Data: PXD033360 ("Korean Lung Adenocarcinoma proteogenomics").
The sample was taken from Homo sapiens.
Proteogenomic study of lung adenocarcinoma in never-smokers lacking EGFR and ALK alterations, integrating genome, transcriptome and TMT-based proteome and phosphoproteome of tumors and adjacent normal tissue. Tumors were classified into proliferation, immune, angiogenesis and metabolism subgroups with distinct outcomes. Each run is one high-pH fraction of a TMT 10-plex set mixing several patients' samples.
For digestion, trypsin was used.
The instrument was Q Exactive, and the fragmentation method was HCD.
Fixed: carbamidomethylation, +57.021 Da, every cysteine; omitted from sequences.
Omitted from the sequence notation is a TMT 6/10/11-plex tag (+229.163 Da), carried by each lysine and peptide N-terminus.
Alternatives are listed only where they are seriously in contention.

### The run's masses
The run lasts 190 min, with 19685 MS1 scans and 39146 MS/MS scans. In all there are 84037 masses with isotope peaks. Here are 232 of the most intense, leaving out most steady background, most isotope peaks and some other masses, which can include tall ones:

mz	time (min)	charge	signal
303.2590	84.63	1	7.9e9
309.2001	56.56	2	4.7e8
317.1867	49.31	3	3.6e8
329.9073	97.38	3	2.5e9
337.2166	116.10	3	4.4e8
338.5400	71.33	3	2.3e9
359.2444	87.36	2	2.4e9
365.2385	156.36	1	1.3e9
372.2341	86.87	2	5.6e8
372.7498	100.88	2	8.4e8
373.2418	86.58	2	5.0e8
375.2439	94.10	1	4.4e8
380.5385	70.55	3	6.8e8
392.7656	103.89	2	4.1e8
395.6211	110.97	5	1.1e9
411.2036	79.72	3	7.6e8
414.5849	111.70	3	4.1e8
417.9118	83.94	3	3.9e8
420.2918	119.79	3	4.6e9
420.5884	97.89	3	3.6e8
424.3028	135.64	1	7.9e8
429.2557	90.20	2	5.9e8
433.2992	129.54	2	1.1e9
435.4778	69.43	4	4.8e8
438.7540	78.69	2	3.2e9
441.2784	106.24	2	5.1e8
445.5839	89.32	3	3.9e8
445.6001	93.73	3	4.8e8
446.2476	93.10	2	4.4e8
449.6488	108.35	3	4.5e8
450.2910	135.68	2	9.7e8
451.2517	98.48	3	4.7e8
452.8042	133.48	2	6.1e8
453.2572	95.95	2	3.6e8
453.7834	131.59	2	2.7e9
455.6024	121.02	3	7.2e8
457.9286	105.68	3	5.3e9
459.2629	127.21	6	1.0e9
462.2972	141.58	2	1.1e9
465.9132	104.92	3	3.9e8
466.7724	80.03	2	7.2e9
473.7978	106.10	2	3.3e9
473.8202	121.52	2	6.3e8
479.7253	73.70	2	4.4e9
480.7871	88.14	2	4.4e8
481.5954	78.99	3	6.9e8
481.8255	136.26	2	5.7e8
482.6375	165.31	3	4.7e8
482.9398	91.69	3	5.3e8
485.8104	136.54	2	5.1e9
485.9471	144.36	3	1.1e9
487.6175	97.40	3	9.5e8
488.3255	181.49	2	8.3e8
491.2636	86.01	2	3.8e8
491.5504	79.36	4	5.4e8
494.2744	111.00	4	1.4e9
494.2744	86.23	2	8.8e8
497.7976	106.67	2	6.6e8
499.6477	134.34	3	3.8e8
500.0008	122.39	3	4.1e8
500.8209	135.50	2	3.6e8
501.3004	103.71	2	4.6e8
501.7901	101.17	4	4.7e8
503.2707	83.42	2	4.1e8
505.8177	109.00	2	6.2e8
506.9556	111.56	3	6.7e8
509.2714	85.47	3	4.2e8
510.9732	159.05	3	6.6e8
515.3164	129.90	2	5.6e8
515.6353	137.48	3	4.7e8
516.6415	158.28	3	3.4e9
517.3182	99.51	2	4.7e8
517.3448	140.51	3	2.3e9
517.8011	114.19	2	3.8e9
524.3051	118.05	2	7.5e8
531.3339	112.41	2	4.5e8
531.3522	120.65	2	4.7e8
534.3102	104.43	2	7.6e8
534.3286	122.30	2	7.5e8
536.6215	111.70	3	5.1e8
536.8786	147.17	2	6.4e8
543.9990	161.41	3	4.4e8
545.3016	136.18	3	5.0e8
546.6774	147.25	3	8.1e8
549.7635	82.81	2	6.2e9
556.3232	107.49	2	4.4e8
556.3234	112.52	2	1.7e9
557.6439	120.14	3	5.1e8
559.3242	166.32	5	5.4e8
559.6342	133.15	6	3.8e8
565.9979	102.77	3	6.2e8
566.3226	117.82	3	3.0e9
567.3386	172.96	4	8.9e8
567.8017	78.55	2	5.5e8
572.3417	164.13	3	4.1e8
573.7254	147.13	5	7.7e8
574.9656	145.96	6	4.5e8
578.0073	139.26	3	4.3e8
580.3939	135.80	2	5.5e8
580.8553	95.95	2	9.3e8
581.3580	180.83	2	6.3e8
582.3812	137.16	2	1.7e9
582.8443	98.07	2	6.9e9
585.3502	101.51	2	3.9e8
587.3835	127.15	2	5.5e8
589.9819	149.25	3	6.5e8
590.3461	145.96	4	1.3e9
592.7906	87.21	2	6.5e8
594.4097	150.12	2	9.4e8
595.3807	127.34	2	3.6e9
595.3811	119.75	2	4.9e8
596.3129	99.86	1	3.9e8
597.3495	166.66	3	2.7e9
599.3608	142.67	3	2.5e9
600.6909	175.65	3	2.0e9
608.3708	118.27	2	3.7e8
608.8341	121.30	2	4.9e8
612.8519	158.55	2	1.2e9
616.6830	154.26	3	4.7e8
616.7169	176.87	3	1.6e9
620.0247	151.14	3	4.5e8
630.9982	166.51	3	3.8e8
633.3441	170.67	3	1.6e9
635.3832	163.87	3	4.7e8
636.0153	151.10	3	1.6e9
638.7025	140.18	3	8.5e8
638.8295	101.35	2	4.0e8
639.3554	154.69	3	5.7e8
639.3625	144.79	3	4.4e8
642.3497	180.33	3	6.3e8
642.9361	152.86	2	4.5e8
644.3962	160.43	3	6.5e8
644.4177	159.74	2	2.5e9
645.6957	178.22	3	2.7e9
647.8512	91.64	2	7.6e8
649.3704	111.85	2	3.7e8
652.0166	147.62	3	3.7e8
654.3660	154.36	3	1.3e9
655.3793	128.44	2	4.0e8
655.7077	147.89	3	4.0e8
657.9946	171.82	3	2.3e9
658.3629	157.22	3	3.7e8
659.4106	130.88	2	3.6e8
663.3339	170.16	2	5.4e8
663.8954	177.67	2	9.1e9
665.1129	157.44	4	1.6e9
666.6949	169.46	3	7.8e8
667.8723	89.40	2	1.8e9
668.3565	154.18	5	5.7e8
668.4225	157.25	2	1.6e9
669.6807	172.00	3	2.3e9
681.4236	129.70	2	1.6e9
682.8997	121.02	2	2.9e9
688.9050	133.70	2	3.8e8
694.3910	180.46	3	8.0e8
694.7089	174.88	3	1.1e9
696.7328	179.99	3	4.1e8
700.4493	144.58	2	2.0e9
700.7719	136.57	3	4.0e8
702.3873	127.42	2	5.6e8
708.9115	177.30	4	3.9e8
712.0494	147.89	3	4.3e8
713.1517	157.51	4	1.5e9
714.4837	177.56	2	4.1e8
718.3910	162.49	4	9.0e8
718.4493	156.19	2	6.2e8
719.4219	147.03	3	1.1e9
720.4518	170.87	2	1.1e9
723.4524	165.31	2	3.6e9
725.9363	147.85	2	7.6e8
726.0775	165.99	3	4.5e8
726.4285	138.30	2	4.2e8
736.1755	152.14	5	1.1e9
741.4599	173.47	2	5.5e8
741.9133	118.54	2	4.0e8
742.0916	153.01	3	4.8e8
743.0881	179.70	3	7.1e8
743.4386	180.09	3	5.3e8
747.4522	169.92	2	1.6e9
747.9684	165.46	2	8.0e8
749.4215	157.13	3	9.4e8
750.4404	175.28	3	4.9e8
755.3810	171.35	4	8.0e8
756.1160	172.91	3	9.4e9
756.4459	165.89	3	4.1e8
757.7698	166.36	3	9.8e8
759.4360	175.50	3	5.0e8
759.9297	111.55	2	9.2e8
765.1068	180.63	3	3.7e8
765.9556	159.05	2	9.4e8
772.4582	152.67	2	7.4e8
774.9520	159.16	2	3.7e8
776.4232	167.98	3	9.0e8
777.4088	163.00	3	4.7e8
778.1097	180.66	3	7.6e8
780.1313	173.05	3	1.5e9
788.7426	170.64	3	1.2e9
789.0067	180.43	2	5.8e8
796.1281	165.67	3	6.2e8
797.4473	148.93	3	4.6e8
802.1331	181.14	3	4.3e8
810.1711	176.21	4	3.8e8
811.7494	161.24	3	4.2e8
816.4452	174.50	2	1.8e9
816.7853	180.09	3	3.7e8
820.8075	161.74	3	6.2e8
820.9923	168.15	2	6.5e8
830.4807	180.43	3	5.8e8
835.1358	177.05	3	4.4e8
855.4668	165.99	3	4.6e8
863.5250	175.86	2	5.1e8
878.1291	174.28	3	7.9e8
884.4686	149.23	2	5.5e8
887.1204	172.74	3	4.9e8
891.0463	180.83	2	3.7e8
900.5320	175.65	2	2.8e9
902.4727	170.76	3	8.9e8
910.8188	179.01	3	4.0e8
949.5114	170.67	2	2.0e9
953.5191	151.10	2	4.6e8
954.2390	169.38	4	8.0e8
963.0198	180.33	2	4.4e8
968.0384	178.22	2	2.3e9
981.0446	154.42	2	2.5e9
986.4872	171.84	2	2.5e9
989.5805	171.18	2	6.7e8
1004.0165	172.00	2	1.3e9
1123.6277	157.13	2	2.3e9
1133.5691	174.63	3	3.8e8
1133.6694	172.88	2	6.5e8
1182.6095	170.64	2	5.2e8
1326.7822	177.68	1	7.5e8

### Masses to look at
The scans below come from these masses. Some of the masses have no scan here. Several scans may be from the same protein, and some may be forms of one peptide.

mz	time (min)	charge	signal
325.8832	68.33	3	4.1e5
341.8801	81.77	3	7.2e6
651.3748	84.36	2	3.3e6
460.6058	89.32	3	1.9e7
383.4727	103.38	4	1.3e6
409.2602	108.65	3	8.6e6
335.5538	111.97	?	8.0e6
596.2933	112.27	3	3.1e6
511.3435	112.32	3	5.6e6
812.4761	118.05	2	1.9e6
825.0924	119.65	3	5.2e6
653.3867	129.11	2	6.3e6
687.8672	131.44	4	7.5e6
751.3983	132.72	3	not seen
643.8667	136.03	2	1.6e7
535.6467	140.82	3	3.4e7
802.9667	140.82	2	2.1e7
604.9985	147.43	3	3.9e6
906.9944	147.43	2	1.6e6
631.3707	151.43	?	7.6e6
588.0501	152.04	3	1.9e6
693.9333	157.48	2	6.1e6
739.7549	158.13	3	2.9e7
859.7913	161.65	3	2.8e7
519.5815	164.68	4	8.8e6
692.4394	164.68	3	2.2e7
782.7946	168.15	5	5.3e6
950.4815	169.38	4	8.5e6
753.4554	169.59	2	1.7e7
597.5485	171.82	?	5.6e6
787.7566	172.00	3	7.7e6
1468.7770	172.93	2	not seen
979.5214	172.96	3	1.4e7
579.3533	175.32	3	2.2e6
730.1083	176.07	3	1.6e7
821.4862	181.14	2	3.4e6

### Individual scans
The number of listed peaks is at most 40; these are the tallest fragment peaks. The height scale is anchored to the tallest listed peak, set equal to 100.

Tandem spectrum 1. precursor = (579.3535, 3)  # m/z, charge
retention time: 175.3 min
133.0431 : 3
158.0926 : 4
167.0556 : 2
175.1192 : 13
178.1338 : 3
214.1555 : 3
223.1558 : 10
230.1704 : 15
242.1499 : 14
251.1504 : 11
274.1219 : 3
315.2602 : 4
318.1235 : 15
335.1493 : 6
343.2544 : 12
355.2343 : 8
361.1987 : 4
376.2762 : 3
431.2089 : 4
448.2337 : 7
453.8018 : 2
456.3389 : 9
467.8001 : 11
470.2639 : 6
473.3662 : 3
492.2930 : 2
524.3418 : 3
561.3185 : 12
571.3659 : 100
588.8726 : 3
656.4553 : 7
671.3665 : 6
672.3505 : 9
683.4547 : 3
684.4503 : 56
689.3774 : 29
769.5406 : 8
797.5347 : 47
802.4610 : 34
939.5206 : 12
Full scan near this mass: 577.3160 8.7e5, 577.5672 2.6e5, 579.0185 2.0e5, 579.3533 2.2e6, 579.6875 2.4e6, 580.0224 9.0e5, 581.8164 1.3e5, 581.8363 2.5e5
Fragment ions:
175.1192	y1
335.1493	y2
448.2337	y3
561.3185	y4
689.3774	y5
802.4610	y6
939.5206	y7
470.2639	y7++
343.2544	b1
456.3389	b2
571.3659	b3
684.4503	b4
797.5347	b5
467.8001	b6++
524.3418	b7++
158.0926	y1-NH3
318.1235	y2-NH3
431.2089	y3-NH3
672.3505	y5-NH3
315.2602	a1
656.4553	a4
769.5406	a5
214.1555	internal LQ-CO
223.1558	internal LH-CO
242.1499	internal LQ
251.1504	internal LH
274.1219	internal IC
355.2343	internal LQL
492.2930	internal LHLQ
133.0431	imm. C(cam)
230.1704	tag ion
Top candidate: LLDLLHLQLICR (0.99)

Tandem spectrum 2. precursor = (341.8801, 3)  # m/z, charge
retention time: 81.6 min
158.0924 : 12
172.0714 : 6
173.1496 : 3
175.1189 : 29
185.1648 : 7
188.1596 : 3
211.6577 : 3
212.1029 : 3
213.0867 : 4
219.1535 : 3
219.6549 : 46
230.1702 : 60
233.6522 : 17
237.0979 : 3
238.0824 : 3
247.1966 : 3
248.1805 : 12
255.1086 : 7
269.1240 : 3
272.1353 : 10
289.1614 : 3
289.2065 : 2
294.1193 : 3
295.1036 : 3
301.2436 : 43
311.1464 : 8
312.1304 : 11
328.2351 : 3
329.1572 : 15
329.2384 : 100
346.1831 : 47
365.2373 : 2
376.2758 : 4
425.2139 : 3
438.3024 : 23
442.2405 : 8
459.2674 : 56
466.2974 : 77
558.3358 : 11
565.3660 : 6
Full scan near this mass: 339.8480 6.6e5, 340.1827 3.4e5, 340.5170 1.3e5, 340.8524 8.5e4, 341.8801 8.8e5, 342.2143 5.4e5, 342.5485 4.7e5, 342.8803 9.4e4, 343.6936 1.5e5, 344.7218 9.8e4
Fragment ions:
175.1189	y1
289.1614	y2
346.1831	y3
459.2674	y4
558.3358	y5
329.2384	b1
466.2974	b2
233.6522	b2++
565.3660	b3
158.0924	y1-NH3
272.1353	y2-NH3
329.1572	y3-NH3
442.2405	y4-NH3
301.2436	a1
438.3024	a2
172.0714	internal GN
230.1702	tag ion
Top candidate: VHVIGNR (0.99)

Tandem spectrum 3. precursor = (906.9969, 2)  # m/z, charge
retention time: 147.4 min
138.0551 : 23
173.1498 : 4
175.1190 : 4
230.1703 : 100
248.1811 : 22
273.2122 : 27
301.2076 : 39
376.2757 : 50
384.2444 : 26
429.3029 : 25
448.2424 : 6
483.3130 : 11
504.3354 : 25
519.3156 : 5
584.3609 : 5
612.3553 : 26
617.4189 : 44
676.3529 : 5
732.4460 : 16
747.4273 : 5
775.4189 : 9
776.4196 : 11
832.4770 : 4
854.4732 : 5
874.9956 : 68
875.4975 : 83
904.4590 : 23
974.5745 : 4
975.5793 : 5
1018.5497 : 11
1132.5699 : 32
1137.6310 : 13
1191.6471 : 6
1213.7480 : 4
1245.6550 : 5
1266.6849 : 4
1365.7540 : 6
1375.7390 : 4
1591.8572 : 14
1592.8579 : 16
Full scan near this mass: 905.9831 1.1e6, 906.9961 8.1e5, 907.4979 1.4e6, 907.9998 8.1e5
Fragment ions:
376.2757	y1
504.3354	y2
617.4189	y3
732.4460	y4
974.5745	y6
1137.6310	y7
1266.6849	y8
1365.7540	y9
301.2076	b1
448.2424	b2
676.3529	b4
384.2444	b2-CH4SO
483.3130	b3-CH4SO
612.3553	b4-CH4SO
775.4189	b5-CH4SO
904.4590	b6-CH4SO
1132.5699	b8-CH4SO
1245.6550	b9-CH4SO
273.2122	a1
519.3156	a3
874.9956	p-CH4SO++
230.1703	tag ion
875.4975	p-CH4SO++ isotope
975.5793	y6 isotope
Top candidate: AM(ox)VEYEIDLQK (0.99)

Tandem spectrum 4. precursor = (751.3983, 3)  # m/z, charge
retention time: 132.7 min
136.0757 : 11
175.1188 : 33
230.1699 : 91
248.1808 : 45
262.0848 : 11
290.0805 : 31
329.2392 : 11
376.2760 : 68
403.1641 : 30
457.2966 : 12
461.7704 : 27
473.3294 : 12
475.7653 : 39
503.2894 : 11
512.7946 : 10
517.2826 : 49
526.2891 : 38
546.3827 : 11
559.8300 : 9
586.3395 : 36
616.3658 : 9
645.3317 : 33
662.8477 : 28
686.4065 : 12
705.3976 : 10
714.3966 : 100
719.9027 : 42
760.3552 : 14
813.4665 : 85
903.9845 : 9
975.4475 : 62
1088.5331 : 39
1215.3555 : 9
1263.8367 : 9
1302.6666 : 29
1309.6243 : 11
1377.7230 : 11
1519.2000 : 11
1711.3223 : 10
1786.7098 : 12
Fragment ions:
175.1188	y1
645.3317	y6
760.3552	y7
975.4475	y9
1088.5331	y10
1302.6666	y12
329.2392	b1
457.2966	b2
586.3395	b3
714.3966	b4
813.4665	b5
475.7653	b6++
526.2891	b7++
903.9845	b14++
686.4065	a4
230.1699	tag ion
Top candidate: VQEQVHTLLSQDQAQ(deam)AAR (0.85); else VQEQVHTLLSQDQ(deam)AQAAR (0.05)
Same sequence; the site is what is uncertain.

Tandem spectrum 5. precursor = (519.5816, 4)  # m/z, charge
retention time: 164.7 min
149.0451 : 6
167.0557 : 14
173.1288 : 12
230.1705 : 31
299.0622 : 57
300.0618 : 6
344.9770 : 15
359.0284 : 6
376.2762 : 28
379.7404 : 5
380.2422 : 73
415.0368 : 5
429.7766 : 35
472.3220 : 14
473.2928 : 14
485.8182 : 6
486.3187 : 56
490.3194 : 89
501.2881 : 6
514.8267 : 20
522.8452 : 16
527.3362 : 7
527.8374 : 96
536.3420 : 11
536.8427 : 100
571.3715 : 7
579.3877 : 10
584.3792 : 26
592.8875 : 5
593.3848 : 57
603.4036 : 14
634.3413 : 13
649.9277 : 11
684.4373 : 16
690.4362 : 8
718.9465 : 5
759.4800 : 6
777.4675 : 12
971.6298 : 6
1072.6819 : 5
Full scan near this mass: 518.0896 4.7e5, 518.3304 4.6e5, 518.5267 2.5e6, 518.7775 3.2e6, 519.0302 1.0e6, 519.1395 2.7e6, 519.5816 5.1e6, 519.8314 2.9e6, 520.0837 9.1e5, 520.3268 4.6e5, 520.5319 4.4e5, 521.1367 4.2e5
Fragment ions:
376.2762	y1
490.3194	y2
603.4036	y3
690.4362	y4
777.4675	y5
759.4800	b3
380.2422	b3++
429.7766	b4++
971.6298	b5
486.3187	b5++
1072.6819	b6
536.8427	b6++
593.3848	b7++
649.9277	b8++
473.2928	y2-NH3
527.8374	b6-H2O++
584.3792	b7-H2O++
684.4373	b9-H2O++
230.1705	tag ion
Top candidate: KGDVLTLLSSINK (0.99)

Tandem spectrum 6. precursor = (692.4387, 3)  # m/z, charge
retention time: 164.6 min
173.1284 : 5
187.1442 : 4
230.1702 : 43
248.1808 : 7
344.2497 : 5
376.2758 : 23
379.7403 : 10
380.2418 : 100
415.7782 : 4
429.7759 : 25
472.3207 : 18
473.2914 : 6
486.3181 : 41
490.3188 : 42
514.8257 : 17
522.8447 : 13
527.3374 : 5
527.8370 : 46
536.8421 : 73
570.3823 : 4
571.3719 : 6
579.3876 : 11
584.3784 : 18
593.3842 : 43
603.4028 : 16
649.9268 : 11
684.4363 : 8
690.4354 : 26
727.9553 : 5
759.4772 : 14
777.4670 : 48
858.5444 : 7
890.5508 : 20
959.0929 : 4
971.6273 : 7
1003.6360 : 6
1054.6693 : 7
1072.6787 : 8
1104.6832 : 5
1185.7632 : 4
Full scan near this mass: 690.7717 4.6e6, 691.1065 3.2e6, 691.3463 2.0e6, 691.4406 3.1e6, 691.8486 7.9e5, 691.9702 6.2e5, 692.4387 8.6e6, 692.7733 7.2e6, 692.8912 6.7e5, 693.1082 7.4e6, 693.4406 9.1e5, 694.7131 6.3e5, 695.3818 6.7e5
The same neutral mass as scan 5, at another charge and at about the same time. The peaks in common include that scan's b6++, b7++, b8++, y1, y2, y3, y4 and y5.
Fragment ions:
376.2758	y1
490.3188	y2
603.4028	y3
690.4354	y4
777.4670	y5
890.5508	y6
1003.6360	y7
1104.6832	y8
759.4772	b3
380.2418	b3++
858.5444	b4
429.7759	b4++
971.6273	b5
486.3181	b5++
1072.6787	b6
536.8421	b6++
1185.7632	b7
593.3842	b7++
649.9268	b8++
473.2914	y2-NH3
1054.6693	b6-H2O
527.8370	b6-H2O++
584.3784	b7-H2O++
684.4363	b9-H2O++
727.9553	b10-H2O++
230.1702	tag ion
Top candidate: KGDVLTLLSSINK (0.99)

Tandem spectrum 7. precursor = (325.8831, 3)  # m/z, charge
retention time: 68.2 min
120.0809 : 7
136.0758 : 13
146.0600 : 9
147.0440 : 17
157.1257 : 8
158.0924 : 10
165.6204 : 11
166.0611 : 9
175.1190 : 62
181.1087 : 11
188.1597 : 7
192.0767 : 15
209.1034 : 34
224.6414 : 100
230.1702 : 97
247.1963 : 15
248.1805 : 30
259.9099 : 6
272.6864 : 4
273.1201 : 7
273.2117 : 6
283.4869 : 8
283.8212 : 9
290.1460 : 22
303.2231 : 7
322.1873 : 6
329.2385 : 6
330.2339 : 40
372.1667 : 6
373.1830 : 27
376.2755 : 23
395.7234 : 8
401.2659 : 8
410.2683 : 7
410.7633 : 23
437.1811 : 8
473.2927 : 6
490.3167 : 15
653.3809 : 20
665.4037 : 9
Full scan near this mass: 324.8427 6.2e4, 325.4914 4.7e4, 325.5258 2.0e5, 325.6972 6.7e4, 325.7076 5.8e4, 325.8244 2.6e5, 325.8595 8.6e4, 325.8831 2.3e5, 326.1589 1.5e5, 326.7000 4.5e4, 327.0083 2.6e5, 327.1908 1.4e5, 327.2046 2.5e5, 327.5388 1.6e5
Fragment ions: nothing assigned
Top candidate: unknown

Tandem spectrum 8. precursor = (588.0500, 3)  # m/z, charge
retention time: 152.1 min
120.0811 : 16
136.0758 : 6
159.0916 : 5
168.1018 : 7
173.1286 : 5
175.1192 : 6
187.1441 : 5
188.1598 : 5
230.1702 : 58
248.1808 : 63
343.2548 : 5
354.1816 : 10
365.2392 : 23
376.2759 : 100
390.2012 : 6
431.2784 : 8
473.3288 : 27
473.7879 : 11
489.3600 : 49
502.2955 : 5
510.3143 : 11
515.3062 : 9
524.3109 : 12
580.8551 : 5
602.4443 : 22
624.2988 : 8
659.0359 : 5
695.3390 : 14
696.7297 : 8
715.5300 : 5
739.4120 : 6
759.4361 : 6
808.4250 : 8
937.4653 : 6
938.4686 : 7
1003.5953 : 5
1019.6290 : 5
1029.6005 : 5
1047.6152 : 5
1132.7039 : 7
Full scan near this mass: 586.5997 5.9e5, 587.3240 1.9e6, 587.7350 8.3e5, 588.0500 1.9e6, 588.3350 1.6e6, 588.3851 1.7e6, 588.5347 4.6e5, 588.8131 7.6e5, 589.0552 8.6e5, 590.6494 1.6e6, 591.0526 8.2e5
Fragment ions:
376.2759	y1
489.3600	y2
602.4443	y3
715.5300	y4
473.7879	b7++
1047.6152	b8
524.3109	b8++
580.8551	b9++
759.4361	b5-NH3
1029.6005	b8-H2O
515.3062	b8-H2O++
120.0811	imm. F
230.1702	tag ion
Top candidate: RFVGSLGTIIIK (0.90)

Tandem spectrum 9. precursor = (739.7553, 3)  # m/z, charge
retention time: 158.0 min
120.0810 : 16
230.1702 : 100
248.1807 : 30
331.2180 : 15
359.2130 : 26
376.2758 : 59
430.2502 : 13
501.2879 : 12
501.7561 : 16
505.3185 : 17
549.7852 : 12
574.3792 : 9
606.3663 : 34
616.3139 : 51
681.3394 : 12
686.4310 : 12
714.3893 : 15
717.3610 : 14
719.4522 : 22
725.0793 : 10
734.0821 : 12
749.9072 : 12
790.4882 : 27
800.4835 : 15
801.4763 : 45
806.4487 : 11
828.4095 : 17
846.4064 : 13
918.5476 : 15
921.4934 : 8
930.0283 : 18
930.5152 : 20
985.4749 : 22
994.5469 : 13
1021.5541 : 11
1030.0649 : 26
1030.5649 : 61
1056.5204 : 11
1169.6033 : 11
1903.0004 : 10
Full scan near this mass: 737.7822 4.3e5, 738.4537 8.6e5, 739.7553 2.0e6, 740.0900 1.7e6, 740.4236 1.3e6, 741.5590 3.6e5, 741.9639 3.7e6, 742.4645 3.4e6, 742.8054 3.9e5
Fragment ions:
376.2758	y1
505.3185	y2
606.3663	y3
719.4522	y4
790.4882	y5
918.5476	y6
686.4310	y10++
801.4763	y12++
930.0283	y15++
359.2130	b1
430.2502	b2
501.2879	b3
616.3139	b4
717.3610	b5
846.4064	b6
501.7561	b7++
714.3893	b11++
749.9072	b12++
806.4487	b13++
921.4934	b15++
985.4749	b7-NH3
549.7852	b8-NH3++
1169.6033	b9-NH3
331.2180	a1
734.0821	p-NH3+++
230.1702	tag ion
Top candidate: EAADTERLALQALTEK (0.99)

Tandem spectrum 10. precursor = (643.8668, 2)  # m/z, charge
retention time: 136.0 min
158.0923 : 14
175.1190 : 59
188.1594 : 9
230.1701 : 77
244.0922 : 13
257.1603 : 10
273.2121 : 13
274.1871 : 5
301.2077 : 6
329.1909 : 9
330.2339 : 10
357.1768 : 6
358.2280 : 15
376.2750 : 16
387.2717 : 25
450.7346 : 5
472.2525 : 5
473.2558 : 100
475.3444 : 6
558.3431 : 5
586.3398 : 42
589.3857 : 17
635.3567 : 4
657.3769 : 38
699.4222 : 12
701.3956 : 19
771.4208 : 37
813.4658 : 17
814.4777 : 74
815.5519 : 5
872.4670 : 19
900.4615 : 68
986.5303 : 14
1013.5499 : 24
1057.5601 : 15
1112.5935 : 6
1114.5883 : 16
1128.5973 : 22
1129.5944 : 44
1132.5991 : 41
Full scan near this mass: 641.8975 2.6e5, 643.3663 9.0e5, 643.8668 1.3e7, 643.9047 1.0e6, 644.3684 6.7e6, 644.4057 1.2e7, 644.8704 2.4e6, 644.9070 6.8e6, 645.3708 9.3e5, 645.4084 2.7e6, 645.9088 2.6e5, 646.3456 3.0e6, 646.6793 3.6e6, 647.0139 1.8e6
Fragment ions:
175.1190	y1
274.1871	y2
387.2717	y3
701.3956	y6
814.4777	y7
986.5303	y9
301.2077	b1
358.2280	b2
473.2558	b3
586.3398	b4
657.3769	b5
771.4208	b6
900.4615	b7
1013.5499	b8
158.0923	y1-NH3
257.1603	y2-NH3
273.2121	a1
330.2339	a2
558.3431	a4
872.4670	a7
635.3567	p-NH3++
244.0922	internal NE
357.1768	internal NEL
230.1701	tag ion
Top candidate: AGDLANELVR (0.99)

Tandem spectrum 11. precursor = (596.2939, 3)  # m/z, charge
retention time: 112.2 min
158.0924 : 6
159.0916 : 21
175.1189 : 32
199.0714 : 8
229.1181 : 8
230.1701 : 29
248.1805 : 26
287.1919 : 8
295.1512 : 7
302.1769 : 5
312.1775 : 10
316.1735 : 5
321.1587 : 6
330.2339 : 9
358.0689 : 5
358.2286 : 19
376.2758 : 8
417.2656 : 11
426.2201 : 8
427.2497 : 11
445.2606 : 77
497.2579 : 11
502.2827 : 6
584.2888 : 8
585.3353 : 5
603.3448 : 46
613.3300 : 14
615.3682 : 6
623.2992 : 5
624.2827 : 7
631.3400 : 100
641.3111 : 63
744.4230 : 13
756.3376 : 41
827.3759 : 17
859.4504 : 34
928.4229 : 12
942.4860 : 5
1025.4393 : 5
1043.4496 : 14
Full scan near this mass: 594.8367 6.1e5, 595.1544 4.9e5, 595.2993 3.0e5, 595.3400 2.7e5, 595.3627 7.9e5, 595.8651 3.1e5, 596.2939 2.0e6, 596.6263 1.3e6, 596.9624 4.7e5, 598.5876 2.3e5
Fragment ions:
175.1189	y1
312.1775	y2
426.2201	y3
497.2579	y4
584.2888	y5
641.3111	y6
321.1587	y6++
756.3376	y7
827.3759	y8
928.4229	y9
1043.4496	y10
287.1919	b1
358.2286	b2
445.2606	b3
631.3400	b4
744.4230	b5
859.4504	b6
158.0924	y1-NH3
295.1512	y2-NH3
623.2992	y6-H2O
624.2827	y6-NH3
1025.4393	y10-H2O
427.2497	b3-H2O
613.3300	b4-H2O
942.4860	b7-H2O
330.2339	a2
417.2656	a3
603.3448	a4
229.1181	internal ID
159.0916	imm. W
230.1701	tag ion
Top candidate: GASWIDTADGSANHR (0.99)

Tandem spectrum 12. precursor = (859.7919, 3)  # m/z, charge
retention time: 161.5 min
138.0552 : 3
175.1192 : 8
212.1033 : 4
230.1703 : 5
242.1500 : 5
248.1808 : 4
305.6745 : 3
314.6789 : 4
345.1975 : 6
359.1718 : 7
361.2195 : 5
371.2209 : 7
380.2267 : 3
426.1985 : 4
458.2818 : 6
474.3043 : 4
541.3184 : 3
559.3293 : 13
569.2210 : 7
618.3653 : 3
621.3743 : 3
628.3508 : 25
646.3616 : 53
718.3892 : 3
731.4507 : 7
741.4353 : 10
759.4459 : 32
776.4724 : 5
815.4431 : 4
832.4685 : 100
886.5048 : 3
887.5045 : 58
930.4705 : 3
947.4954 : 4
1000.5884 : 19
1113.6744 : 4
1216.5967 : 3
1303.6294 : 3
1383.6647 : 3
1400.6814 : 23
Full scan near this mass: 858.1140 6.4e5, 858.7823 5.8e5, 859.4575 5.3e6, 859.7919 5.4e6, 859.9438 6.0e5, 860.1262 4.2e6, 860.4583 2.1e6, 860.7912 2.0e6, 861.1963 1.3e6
Fragment ions:
175.1192	y1
361.2195	y3
474.3043	y4
621.3743	y5
832.4685	y7
947.4954	y8
345.1975	b1
458.2818	b2
559.3293	b3
646.3616	b4
759.4459	b5
887.5045	b6
1000.5884	b7
1113.6744	b8
718.3892	y6-NH3
815.4431	y7-NH3
930.4705	y8-NH3
1216.5967	y11-CH4SO
1303.6294	y12-CH4SO
1400.6814	y13-CH4SO
541.3184	b3-H2O
628.3508	b4-H2O
741.4353	b5-H2O
618.3653	a4
731.4507	a5
212.1033	internal PN
242.1500	internal IQ
359.1718	internal PNF
230.1703	tag ion
Top candidate: DLTSIQLLPSGEM(ox)DPNFISVR (0.90)

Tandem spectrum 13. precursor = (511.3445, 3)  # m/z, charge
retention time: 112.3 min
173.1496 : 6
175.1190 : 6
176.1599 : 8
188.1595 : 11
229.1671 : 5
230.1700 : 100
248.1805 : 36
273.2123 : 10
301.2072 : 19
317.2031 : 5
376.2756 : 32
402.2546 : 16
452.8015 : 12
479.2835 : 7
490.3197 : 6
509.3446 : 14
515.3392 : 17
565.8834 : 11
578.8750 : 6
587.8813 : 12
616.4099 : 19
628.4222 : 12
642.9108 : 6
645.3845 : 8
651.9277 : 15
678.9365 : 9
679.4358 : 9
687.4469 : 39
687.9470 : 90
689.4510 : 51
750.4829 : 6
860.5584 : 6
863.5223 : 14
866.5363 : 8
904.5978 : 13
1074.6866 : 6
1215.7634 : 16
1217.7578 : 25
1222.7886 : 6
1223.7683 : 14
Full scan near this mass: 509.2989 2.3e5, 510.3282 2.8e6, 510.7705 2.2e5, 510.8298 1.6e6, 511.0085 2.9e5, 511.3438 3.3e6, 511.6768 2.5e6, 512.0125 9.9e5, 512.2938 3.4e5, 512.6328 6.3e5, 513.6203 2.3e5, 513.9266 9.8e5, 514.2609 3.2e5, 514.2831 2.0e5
Fragment ions:
376.2756	y1
904.5978	y4
452.8015	y4++
509.3446	y5++
565.8834	y6++
616.4099	y7++
301.2072	b1
402.2546	b2
515.3392	b3
628.4222	b4
578.8750	b7++
273.2123	a1
230.1700	tag ion
Top candidate: ATLLGNKK (0.99)

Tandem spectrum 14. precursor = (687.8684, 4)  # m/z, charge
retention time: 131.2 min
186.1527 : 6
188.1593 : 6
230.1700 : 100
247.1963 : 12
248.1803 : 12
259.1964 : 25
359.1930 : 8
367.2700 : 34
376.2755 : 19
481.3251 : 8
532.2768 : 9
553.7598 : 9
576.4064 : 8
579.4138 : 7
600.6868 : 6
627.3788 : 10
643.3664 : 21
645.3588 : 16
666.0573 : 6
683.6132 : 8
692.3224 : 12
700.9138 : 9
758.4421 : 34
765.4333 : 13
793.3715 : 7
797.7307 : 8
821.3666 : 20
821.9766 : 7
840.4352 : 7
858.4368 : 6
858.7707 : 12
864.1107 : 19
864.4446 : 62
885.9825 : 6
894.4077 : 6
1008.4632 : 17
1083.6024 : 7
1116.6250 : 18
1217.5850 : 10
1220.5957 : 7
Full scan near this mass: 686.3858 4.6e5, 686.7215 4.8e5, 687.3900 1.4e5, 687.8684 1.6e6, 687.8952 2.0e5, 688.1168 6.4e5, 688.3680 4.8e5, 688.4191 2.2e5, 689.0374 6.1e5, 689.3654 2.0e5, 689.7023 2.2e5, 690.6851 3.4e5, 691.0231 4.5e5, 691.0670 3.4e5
Fragment ions:
376.2755	y1
367.2700	y2++
481.3251	y4++
627.3788	y6++
700.9138	y7++
765.4333	y8++
821.9766	y9++
643.3664	y11+++
692.3224	b4
821.3666	b5
553.7598	b7++
894.4077	b12++
1008.4632	b14++
793.3715	a5
683.6132	p-NH3++++
230.1700	tag ion
Top candidate: SCSQEERIEFYELDKK (0.99)

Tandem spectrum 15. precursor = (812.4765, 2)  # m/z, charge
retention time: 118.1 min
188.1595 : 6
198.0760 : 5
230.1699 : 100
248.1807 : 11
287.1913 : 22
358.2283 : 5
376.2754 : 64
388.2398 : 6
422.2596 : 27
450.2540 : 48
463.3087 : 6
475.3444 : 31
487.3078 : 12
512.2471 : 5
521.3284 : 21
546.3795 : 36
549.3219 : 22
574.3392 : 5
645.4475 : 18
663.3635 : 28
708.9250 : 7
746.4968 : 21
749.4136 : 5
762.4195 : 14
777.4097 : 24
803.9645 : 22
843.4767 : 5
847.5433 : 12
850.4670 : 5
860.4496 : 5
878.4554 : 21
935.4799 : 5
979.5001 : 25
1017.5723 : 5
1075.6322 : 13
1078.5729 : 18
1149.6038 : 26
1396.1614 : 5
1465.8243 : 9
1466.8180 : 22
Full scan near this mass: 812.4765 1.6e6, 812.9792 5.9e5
Fragment ions:
376.2754	y1
475.3444	y2
546.3795	y3
645.4475	y4
746.4968	y5
847.5433	y6
1075.6322	y8
287.1913	b1
450.2540	b2
549.3219	b3
663.3635	b4
777.4097	b5
878.4554	b6
979.5001	b7
1078.5729	b8
1149.6038	b9
860.4496	b6-H2O
422.2596	a2
521.3284	a3
749.4136	a5
803.9645	p-NH3++
230.1699	tag ion
Top candidate: GYVNNTTVAVK (0.99)

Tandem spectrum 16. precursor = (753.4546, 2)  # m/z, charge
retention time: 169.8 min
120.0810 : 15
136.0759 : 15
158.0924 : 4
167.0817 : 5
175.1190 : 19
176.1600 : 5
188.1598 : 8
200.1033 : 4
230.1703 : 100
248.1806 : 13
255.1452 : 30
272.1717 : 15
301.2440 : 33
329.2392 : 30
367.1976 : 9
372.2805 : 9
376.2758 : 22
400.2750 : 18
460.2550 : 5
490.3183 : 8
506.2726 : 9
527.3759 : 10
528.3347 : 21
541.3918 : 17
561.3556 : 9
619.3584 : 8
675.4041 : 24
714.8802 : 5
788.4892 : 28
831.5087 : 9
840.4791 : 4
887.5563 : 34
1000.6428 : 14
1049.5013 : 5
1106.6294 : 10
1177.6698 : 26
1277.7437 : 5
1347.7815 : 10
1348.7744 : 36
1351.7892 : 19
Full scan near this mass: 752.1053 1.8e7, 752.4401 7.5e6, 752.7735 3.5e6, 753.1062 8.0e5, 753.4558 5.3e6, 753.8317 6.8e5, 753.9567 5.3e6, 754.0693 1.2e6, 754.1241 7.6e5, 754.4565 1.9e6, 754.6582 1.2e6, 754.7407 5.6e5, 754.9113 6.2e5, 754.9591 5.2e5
Fragment ions:
175.1190	y1
272.1717	y2
506.2726	y4
619.3584	y5
831.5087	y7
1106.6294	y9
1177.6698	y10
329.2392	b1
400.2750	b2
528.3347	b3
675.4041	b4
788.4892	b5
887.5563	b6
1000.6428	b7
158.0924	y1-NH3
255.1452	y2-NH3
301.2440	a1
372.2805	a2
200.1033	internal AQ
460.2550	internal AQFL
120.0810	imm. F
136.0759	imm. Y
230.1703	tag ion
Top candidate: VAQFLVIYAPR (0.99)

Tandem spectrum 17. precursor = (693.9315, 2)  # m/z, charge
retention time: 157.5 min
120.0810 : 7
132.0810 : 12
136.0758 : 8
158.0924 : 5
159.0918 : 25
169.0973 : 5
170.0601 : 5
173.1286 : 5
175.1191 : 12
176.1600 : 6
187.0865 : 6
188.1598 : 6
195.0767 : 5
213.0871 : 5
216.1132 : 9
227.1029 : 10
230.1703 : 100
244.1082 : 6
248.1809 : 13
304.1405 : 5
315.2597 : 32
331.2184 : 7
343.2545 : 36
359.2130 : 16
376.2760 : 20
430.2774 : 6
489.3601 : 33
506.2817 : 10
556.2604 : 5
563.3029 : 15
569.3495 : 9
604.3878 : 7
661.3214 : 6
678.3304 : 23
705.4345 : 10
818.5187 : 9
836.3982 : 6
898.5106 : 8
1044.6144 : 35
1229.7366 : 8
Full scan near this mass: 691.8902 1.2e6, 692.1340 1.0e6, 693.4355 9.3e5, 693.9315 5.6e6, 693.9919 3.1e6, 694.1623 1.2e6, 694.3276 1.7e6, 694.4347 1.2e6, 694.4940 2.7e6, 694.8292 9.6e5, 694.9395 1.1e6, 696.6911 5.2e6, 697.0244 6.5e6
Fragment ions:
376.2760	y1
489.3601	y2
604.3878	y3
705.4345	y4
818.5187	y5
1044.6144	y7
343.2545	b1
569.3495	b3
898.5106	b6
315.2597	a1
556.2604	internal PEITD
230.1703	tag ion
Top candidate: LPEITDLK (0.99)

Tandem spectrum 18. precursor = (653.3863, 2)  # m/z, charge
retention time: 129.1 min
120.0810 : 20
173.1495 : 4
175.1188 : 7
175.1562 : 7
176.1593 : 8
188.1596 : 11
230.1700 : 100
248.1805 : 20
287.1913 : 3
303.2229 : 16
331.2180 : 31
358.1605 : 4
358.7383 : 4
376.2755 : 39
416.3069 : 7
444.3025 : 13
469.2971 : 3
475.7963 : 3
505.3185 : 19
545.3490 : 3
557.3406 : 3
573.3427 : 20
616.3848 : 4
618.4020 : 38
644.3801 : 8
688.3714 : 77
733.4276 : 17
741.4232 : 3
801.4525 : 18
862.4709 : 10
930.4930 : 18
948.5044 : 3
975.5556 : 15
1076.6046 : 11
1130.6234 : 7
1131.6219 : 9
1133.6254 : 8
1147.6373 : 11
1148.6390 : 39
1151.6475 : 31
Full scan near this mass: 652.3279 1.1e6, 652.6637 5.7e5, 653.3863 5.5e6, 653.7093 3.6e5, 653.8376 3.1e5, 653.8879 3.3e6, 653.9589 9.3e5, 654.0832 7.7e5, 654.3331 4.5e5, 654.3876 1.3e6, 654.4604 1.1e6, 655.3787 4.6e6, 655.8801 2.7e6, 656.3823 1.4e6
Fragment ions:
376.2755	y1
505.3185	y2
618.4020	y3
733.4276	y4
862.4709	y5
975.5556	y6
331.2180	b1
444.3025	b2
573.3427	b3
688.3714	b4
801.4525	b5
930.4930	b6
303.2229	a1
416.3069	a2
545.3490	a3
644.3801	p-H2O++
358.1605	internal LED
230.1700	tag ion
Top candidate: TLEDIEK (0.50); else TLEDLEK (0.50)
The sequence fits with Ile and with Leu.

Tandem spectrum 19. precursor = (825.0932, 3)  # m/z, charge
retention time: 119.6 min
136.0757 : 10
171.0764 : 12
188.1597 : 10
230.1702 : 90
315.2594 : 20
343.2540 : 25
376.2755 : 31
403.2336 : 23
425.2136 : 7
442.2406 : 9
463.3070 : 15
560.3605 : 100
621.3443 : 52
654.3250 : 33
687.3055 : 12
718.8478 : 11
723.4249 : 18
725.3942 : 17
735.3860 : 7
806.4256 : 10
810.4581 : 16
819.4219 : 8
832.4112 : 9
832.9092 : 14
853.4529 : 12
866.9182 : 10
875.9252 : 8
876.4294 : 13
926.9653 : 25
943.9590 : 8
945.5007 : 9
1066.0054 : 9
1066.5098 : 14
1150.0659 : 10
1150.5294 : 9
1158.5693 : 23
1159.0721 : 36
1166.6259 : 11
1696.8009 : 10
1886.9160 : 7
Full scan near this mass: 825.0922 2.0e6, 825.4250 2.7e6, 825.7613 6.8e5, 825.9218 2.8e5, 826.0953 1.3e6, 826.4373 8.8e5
Fragment ions:
376.2755	y1
463.3070	y2
560.3605	y3
723.4249	y4
810.4581	y5
1166.6259	y8
926.9653	y15++
1066.0054	y17++
343.2540	b1
621.3443	b3
735.3860	b5
806.4256	b6
654.3250	b10++
718.8478	b11++
832.4112	b13++
875.9252	b14++
945.5007	b7-NH3
866.9182	b14-H2O++
315.2594	a1
819.4219	p-NH3+++
136.0757	imm. Y
230.1702	tag ion
832.9092	b13++ isotope
876.4294	b14++ isotope
1066.5098	y17++ isotope
Top candidate: IYDGGARTEDEVQSYPSK (0.99)

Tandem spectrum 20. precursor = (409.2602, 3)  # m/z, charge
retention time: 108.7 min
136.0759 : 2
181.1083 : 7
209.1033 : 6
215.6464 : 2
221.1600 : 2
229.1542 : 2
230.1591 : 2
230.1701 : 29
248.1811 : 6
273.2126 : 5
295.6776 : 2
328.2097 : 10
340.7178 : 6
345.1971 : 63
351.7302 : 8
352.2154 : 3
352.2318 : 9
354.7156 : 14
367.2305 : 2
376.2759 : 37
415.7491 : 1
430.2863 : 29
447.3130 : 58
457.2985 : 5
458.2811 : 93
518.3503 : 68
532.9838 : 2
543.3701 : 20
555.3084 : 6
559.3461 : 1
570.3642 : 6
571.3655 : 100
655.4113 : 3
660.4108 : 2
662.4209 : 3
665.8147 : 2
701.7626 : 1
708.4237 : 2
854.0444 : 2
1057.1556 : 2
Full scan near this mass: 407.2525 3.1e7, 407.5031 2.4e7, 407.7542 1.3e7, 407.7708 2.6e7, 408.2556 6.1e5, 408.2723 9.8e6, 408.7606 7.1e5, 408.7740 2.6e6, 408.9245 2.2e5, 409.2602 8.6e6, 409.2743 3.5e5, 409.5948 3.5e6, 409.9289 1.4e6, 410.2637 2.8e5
Fragment ions:
376.2759	y1
447.3130	y2
518.3503	y3
655.4113	y4
328.2097	y4++
345.1971	b1
458.2811	b2
571.3655	b3
708.4237	b4
354.7156	b4++
215.6464	y2-NH3++
430.2863	a2
543.3701	a3
181.1083	internal HA-CO
209.1033	internal HA
230.1701	tag ion
Top candidate: DILHAAK (0.99)

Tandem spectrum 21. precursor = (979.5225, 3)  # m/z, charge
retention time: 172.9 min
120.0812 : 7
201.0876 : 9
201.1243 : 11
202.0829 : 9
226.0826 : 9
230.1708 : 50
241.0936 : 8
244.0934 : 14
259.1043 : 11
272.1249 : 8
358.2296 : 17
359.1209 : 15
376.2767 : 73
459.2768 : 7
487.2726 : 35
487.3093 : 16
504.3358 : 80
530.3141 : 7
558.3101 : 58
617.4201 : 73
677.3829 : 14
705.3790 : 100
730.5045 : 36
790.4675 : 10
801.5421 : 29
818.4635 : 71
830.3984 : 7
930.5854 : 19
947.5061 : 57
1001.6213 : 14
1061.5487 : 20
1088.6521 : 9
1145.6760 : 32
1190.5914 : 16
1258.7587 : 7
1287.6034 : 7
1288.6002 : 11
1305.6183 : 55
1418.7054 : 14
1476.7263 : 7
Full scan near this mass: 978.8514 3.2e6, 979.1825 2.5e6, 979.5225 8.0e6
Fragment ions:
376.2767	y1
504.3358	y2
617.4201	y3
730.5045	y4
801.5421	y5
930.5854	y6
1001.6213	y7
1088.6521	y8
1145.6760	y9
1258.7587	y10
358.2296	b1
487.2726	b2
558.3101	b3
705.3790	b4
818.4635	b5
947.5061	b6
1061.5487	b7
1190.5914	b8
1305.6183	b9
1418.7054	b10
487.3093	y2-NH3
1287.6034	b9-H2O
1288.6002	b9-NH3
459.2768	a2
530.3141	a3
677.3829	a4
790.4675	a5
201.0876	internal EA
201.1243	internal SL
202.0829	internal NS
226.0826	internal EN-H2O
241.0936	internal GNS-H2O
244.0934	internal EN
259.1043	internal GNS
272.1249	internal AEA
359.1209	internal NED
120.0812	imm. F
230.1708	tag ion
Top candidate: QEAFLENEDLGNSLGSAEALLQK picked at isotope +2 (0.98)

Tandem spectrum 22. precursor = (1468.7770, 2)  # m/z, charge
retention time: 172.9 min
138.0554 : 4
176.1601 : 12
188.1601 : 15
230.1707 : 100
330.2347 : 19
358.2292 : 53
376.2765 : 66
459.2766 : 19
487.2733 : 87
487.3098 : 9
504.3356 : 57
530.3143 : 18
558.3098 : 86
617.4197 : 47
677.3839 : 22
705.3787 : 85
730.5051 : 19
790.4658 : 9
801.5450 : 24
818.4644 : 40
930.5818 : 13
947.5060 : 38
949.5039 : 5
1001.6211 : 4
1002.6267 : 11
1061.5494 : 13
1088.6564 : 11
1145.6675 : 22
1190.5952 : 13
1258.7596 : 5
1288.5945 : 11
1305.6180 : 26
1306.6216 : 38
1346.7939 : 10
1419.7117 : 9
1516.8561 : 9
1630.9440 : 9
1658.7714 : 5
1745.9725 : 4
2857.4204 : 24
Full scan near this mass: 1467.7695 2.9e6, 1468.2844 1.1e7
Fragment ions:
376.2765	y1
504.3356	y2
617.4197	y3
730.5051	y4
801.5450	y5
930.5818	y6
1001.6211	y7
1088.6564	y8
1145.6675	y9
1258.7596	y10
1516.8561	y13
358.2292	b1
487.2733	b2
558.3098	b3
705.3787	b4
818.4644	b5
947.5060	b6
1061.5494	b7
1190.5952	b8
1305.6180	b9
487.3098	y2-NH3
1288.5945	b9-NH3
330.2347	a1
459.2766	a2
530.3143	a3
677.3839	a4
790.4658	a5
230.1707	tag ion
1002.6267	y7 isotope
1306.6216	b9 isotope
Top candidate: QEAFLENEDLGNSLGSAEALLQK picked at isotope +2 (0.99)

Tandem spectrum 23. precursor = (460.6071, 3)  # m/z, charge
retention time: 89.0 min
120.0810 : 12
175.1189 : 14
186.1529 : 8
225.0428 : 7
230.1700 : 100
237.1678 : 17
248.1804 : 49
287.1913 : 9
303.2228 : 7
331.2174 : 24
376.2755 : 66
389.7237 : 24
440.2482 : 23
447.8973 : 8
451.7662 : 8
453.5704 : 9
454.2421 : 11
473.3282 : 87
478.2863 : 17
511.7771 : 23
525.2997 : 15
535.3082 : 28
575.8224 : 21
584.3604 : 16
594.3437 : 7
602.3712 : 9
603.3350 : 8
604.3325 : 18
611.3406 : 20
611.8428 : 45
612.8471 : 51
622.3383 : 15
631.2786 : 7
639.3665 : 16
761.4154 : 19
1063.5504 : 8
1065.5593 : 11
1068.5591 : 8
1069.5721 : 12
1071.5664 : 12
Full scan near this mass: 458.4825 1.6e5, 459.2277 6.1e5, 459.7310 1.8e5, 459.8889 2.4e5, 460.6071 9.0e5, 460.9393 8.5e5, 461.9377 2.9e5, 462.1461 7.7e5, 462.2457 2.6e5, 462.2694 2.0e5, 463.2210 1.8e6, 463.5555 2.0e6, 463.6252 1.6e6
Fragment ions:
376.2755	y1
473.3282	y2
237.1678	y2++
602.3712	y3
451.7662	y6++
525.2997	y7++
331.2174	b1
478.2863	b2
535.3082	b3
622.3383	b4
389.7237	b5++
454.2421	b6++
584.3604	y3-H2O
604.3325	b4-H2O
761.4154	b5-NH3
303.2228	a1
594.3437	a4
120.0810	imm. F
230.1700	tag ion
Top candidate: TFGSREPK (0.99)

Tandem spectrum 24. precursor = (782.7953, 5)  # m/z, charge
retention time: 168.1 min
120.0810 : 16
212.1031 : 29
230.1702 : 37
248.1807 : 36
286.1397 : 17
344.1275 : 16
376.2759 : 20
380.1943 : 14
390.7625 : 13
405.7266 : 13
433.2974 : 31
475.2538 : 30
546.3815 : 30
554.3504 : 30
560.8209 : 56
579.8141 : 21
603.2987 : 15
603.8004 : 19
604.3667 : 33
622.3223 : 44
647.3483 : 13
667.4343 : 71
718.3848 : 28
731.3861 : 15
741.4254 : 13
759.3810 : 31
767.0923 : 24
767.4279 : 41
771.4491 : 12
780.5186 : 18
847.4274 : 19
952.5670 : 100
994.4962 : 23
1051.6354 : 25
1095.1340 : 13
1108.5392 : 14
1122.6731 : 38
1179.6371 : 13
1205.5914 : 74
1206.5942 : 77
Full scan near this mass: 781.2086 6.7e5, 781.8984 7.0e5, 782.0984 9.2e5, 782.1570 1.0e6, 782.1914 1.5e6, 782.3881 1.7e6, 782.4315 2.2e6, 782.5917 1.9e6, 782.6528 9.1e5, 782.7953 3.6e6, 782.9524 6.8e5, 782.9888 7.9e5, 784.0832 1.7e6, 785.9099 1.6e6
Fragment ions:
376.2759	y1
560.8209	y7++
767.0923	y17+++
475.2538	b2
622.3223	b3
759.3810	b4
380.1943	b4++
731.3861	a4
120.0810	imm. F
230.1702	tag ion
767.4279	y17+++ isotope
Top candidate: NMFHPMDFEDDPLVLNEIREDLRVECSK picked at isotope +3 (0.60); else other (0.40)

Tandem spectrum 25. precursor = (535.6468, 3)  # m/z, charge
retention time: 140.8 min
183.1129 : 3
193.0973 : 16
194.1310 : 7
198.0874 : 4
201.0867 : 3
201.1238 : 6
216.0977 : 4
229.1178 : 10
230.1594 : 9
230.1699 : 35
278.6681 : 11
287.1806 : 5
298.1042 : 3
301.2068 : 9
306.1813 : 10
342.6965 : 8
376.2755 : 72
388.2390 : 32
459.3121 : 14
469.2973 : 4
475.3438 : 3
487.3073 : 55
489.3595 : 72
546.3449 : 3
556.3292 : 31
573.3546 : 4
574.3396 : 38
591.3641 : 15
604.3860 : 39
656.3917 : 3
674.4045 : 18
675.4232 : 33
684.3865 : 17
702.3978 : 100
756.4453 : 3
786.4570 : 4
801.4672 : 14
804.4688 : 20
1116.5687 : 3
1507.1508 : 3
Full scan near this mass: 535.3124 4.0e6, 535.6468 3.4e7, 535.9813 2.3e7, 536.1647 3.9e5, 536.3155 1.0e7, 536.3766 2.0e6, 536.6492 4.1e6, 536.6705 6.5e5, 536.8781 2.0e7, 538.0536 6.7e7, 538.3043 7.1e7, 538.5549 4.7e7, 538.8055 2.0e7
Fragment ions:
376.2755	y1
489.3595	y2
604.3860	y3
675.4232	y4
804.4688	y5
301.2068	b1
388.2390	b2
487.3073	b3
574.3396	b4
702.3978	b5
801.4672	b6
1116.5687	b9
786.4570	y5-H2O
469.2973	b3-H2O
556.3292	b4-H2O
684.3865	b5-H2O
459.3121	a3
546.3449	a4
674.4045	a5
198.0874	internal SQ-H2O
201.0867	internal EA
201.1238	internal VE-CO
216.0977	internal SQ
229.1178	internal VE
230.1699	tag ion
Top candidate: ASVSQVEADLK (0.99)

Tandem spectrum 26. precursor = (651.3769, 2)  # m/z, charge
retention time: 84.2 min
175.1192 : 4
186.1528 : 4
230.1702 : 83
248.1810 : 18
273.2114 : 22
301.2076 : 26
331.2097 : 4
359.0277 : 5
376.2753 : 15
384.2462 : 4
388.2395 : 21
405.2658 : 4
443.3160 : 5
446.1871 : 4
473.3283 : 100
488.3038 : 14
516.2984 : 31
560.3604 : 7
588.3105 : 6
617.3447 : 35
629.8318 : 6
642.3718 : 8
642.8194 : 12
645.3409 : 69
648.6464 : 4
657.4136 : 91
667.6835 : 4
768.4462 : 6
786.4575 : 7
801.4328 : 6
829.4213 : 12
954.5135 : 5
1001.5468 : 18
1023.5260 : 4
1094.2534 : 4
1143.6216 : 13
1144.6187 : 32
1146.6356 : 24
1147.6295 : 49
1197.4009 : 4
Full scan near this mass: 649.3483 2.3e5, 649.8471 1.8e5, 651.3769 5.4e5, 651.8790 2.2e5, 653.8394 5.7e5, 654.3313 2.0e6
Fragment ions:
376.2753	y1
473.3283	y2
560.3604	y3
657.4136	y4
786.4575	y5
1001.5468	y7
301.2076	b1
388.2395	b2
516.2984	b3
645.3409	b4
829.4213	b6
768.4462	y5-H2O
273.2114	a1
488.3038	a3
617.3447	a4
801.4328	a6
642.3718	p-H2O++
230.1702	tag ion
Top candidate: ASQEPSPK (0.99)

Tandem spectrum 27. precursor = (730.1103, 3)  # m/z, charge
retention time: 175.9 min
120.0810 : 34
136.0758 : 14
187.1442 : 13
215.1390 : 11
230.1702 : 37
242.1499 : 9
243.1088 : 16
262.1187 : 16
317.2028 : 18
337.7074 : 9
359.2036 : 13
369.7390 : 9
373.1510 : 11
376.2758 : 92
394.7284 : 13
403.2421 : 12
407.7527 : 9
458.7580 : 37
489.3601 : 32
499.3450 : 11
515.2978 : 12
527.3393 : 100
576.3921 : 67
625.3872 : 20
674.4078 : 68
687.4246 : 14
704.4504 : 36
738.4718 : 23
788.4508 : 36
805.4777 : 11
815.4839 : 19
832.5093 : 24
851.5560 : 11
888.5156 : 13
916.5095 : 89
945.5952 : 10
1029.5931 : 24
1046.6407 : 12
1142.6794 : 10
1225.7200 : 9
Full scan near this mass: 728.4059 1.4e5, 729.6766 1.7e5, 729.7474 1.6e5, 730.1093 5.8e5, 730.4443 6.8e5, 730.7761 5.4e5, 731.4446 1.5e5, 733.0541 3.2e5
Fragment ions:
376.2758	y1
489.3601	y2
576.3921	y3
704.4504	y4
832.5093	y5
945.5952	y6
1046.6407	y7
317.2028	b1
527.3393	b3
674.4078	b4
788.4508	b5
916.5095	b6
1029.5931	b7
1142.6794	b8
687.4246	y4-NH3
815.4839	y5-NH3
407.7527	y5-H2O++
1225.7200	b9-H2O
499.3450	a3
888.5156	a6
187.1442	internal LT-CO
215.1390	internal LT
242.1499	internal QI
243.1088	internal NQ
262.1187	internal FN
120.0810	imm. F
230.1702	tag ion
Top candidate: SPLFNQILTLQQSIK (0.99)

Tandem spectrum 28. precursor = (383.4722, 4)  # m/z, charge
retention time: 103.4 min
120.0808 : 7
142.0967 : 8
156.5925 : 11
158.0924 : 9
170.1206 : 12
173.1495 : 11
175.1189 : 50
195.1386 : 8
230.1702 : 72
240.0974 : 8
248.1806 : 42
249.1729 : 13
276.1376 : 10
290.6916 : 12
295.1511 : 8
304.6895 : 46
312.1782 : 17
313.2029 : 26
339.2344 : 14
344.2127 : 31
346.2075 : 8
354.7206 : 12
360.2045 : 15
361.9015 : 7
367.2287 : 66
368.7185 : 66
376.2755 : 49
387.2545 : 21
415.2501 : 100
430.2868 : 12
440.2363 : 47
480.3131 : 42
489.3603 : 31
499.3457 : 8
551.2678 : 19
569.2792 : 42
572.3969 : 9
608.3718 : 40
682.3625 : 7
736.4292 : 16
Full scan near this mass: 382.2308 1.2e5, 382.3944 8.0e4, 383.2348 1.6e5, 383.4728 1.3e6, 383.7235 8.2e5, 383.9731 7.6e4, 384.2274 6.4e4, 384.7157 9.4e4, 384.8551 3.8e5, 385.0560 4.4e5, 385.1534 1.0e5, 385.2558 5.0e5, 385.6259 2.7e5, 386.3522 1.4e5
Fragment ions:
175.1189	y1
312.1782	y2
156.5925	y2++
440.2363	y4
569.2792	y5
682.3625	y6
367.2287	b1
480.3131	b2
608.3718	b3
304.6895	b3++
736.4292	b4
368.7185	b4++
158.0924	y1-NH3
295.1511	y2-NH3
551.2678	y5-H2O
276.1376	y5-H2O++
360.2045	b4-NH3++
339.2344	a1
230.1702	tag ion
Top candidate: HLQQLIEGAHR (0.99)

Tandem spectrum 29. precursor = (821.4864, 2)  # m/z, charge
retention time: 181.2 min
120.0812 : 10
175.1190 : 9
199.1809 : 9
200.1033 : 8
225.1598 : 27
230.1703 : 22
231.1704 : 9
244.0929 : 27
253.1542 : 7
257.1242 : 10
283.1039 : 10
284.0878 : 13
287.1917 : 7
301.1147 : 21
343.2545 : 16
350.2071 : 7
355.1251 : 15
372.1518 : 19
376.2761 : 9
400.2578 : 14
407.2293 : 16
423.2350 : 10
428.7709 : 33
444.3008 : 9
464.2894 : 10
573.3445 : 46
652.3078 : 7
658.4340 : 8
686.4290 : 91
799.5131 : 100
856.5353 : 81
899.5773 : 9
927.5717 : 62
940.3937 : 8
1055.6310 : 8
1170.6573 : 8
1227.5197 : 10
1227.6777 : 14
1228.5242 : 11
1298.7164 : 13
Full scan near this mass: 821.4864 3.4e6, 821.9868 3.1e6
Fragment ions: nothing assigned
Top candidate: no peptide assigned

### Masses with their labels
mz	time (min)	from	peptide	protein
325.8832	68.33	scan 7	not assigned	-
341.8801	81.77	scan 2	VHVIGNR	SYNE1
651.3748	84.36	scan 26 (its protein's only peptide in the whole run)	ASQEPSPK	FLYWCH2 (rests on one peptide)
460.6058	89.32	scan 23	TFGSREPK	TNS3
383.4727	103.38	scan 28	HLQQLIEGAHR	SYNE1
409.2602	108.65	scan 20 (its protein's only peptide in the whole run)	DILHAAK	ASCC3 (rests on one peptide)
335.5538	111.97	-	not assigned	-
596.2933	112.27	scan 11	GASWIDTADGSANHR	SUMF2
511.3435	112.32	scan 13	ATLLGNKK	FYCO1
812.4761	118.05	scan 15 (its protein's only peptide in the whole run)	GYVNNTTVAVK	IRAK4 (rests on one peptide)
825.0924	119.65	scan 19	IYDGGARTEDEVQSYPSK	CLDN18
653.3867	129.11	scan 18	TLEDIEK (I or L uncertain)	UPF1 (or a close relative)
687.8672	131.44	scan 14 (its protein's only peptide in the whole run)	SCSQEERIEFYELDKK	PMM2 (rests on one peptide)
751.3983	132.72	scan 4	VQEQVHTLLSQDQAQ(deam)AAR (site uncertain)	CKAP4
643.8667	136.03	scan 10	AGDLANELVR	TNS3
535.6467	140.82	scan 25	ASVSQVEADLK	CKAP4
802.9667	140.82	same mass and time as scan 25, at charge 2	ASVSQVEADLK	CKAP4
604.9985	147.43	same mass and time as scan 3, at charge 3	AM(ox)VEYEIDLQK	PARP1
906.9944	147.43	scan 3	AM(ox)VEYEIDLQK	PARP1
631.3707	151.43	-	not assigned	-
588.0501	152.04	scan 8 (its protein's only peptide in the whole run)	RFVGSLGTIIIK	MTMR9 (rests on one peptide)
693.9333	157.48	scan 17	LPEITDLK	SPTA1
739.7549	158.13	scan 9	EAADTERLALQALTEK	CKAP4
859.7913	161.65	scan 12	DLTSIQLLPSGEM(ox)DPNFISVR	RAB3GAP2
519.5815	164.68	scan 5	KGDVLTLLSSINK	SPTA1
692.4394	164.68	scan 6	KGDVLTLLSSINK	SPTA1
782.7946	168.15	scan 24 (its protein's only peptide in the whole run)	NMFHPMDFEDDPLVLNEIREDLRVECSK picked at isotope +3 (uncertain)	HTATSF1, if the peptide is right (rests on one peptide)
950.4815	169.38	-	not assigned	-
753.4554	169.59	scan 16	VAQFLVIYAPR	RAB3GAP2
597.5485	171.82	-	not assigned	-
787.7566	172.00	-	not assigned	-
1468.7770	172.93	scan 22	QEAFLENEDLGNSLGSAEALLQK picked at isotope +2	SPTA1
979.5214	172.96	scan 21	QEAFLENEDLGNSLGSAEALLQK picked at isotope +2	SPTA1
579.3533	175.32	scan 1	LLDLLHLQLICR	SPTA1
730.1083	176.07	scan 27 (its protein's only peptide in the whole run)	SPLFNQILTLQQSIK	PATJ (rests on one peptide)
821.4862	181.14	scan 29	not assigned	-

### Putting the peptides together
- Scans 1, 5, 6, 17, 21 and 22: 4 peptides of Spectrin alpha chain, erythrocytic 1 (SPTA1, P02549). These scans cover residues 495-517, 789-800, 1000-1012 and 1985-1992 of its 2419 residues.
- Scans 2 and 28: 2 peptides of Nesprin-1 (SYNE1, Q8NF91). These scans cover residues 5749-5759 and 8635-8641 of its 8797 residues.
- Scans 4, 9 and 25: 3 peptides of Cytoskeleton-associated protein 4 (CKAP4, Q07065). These scans cover residues 340-355, 506-523 and 541-551 of its 602 residues.
- Scans 10 and 23: 2 peptides of Tensin-3 (TNS3, Q68CZ2). These scans cover residues 554-561 and 1226-1235 of its 1445 residues.
- Scans 12 and 16: 2 peptides of Rab3 GTPase-activating protein non-catalytic subunit (RAB3GAP2, Q9H2M9). These scans cover residues 461-471 and 1193-1213 of its 1393 residues.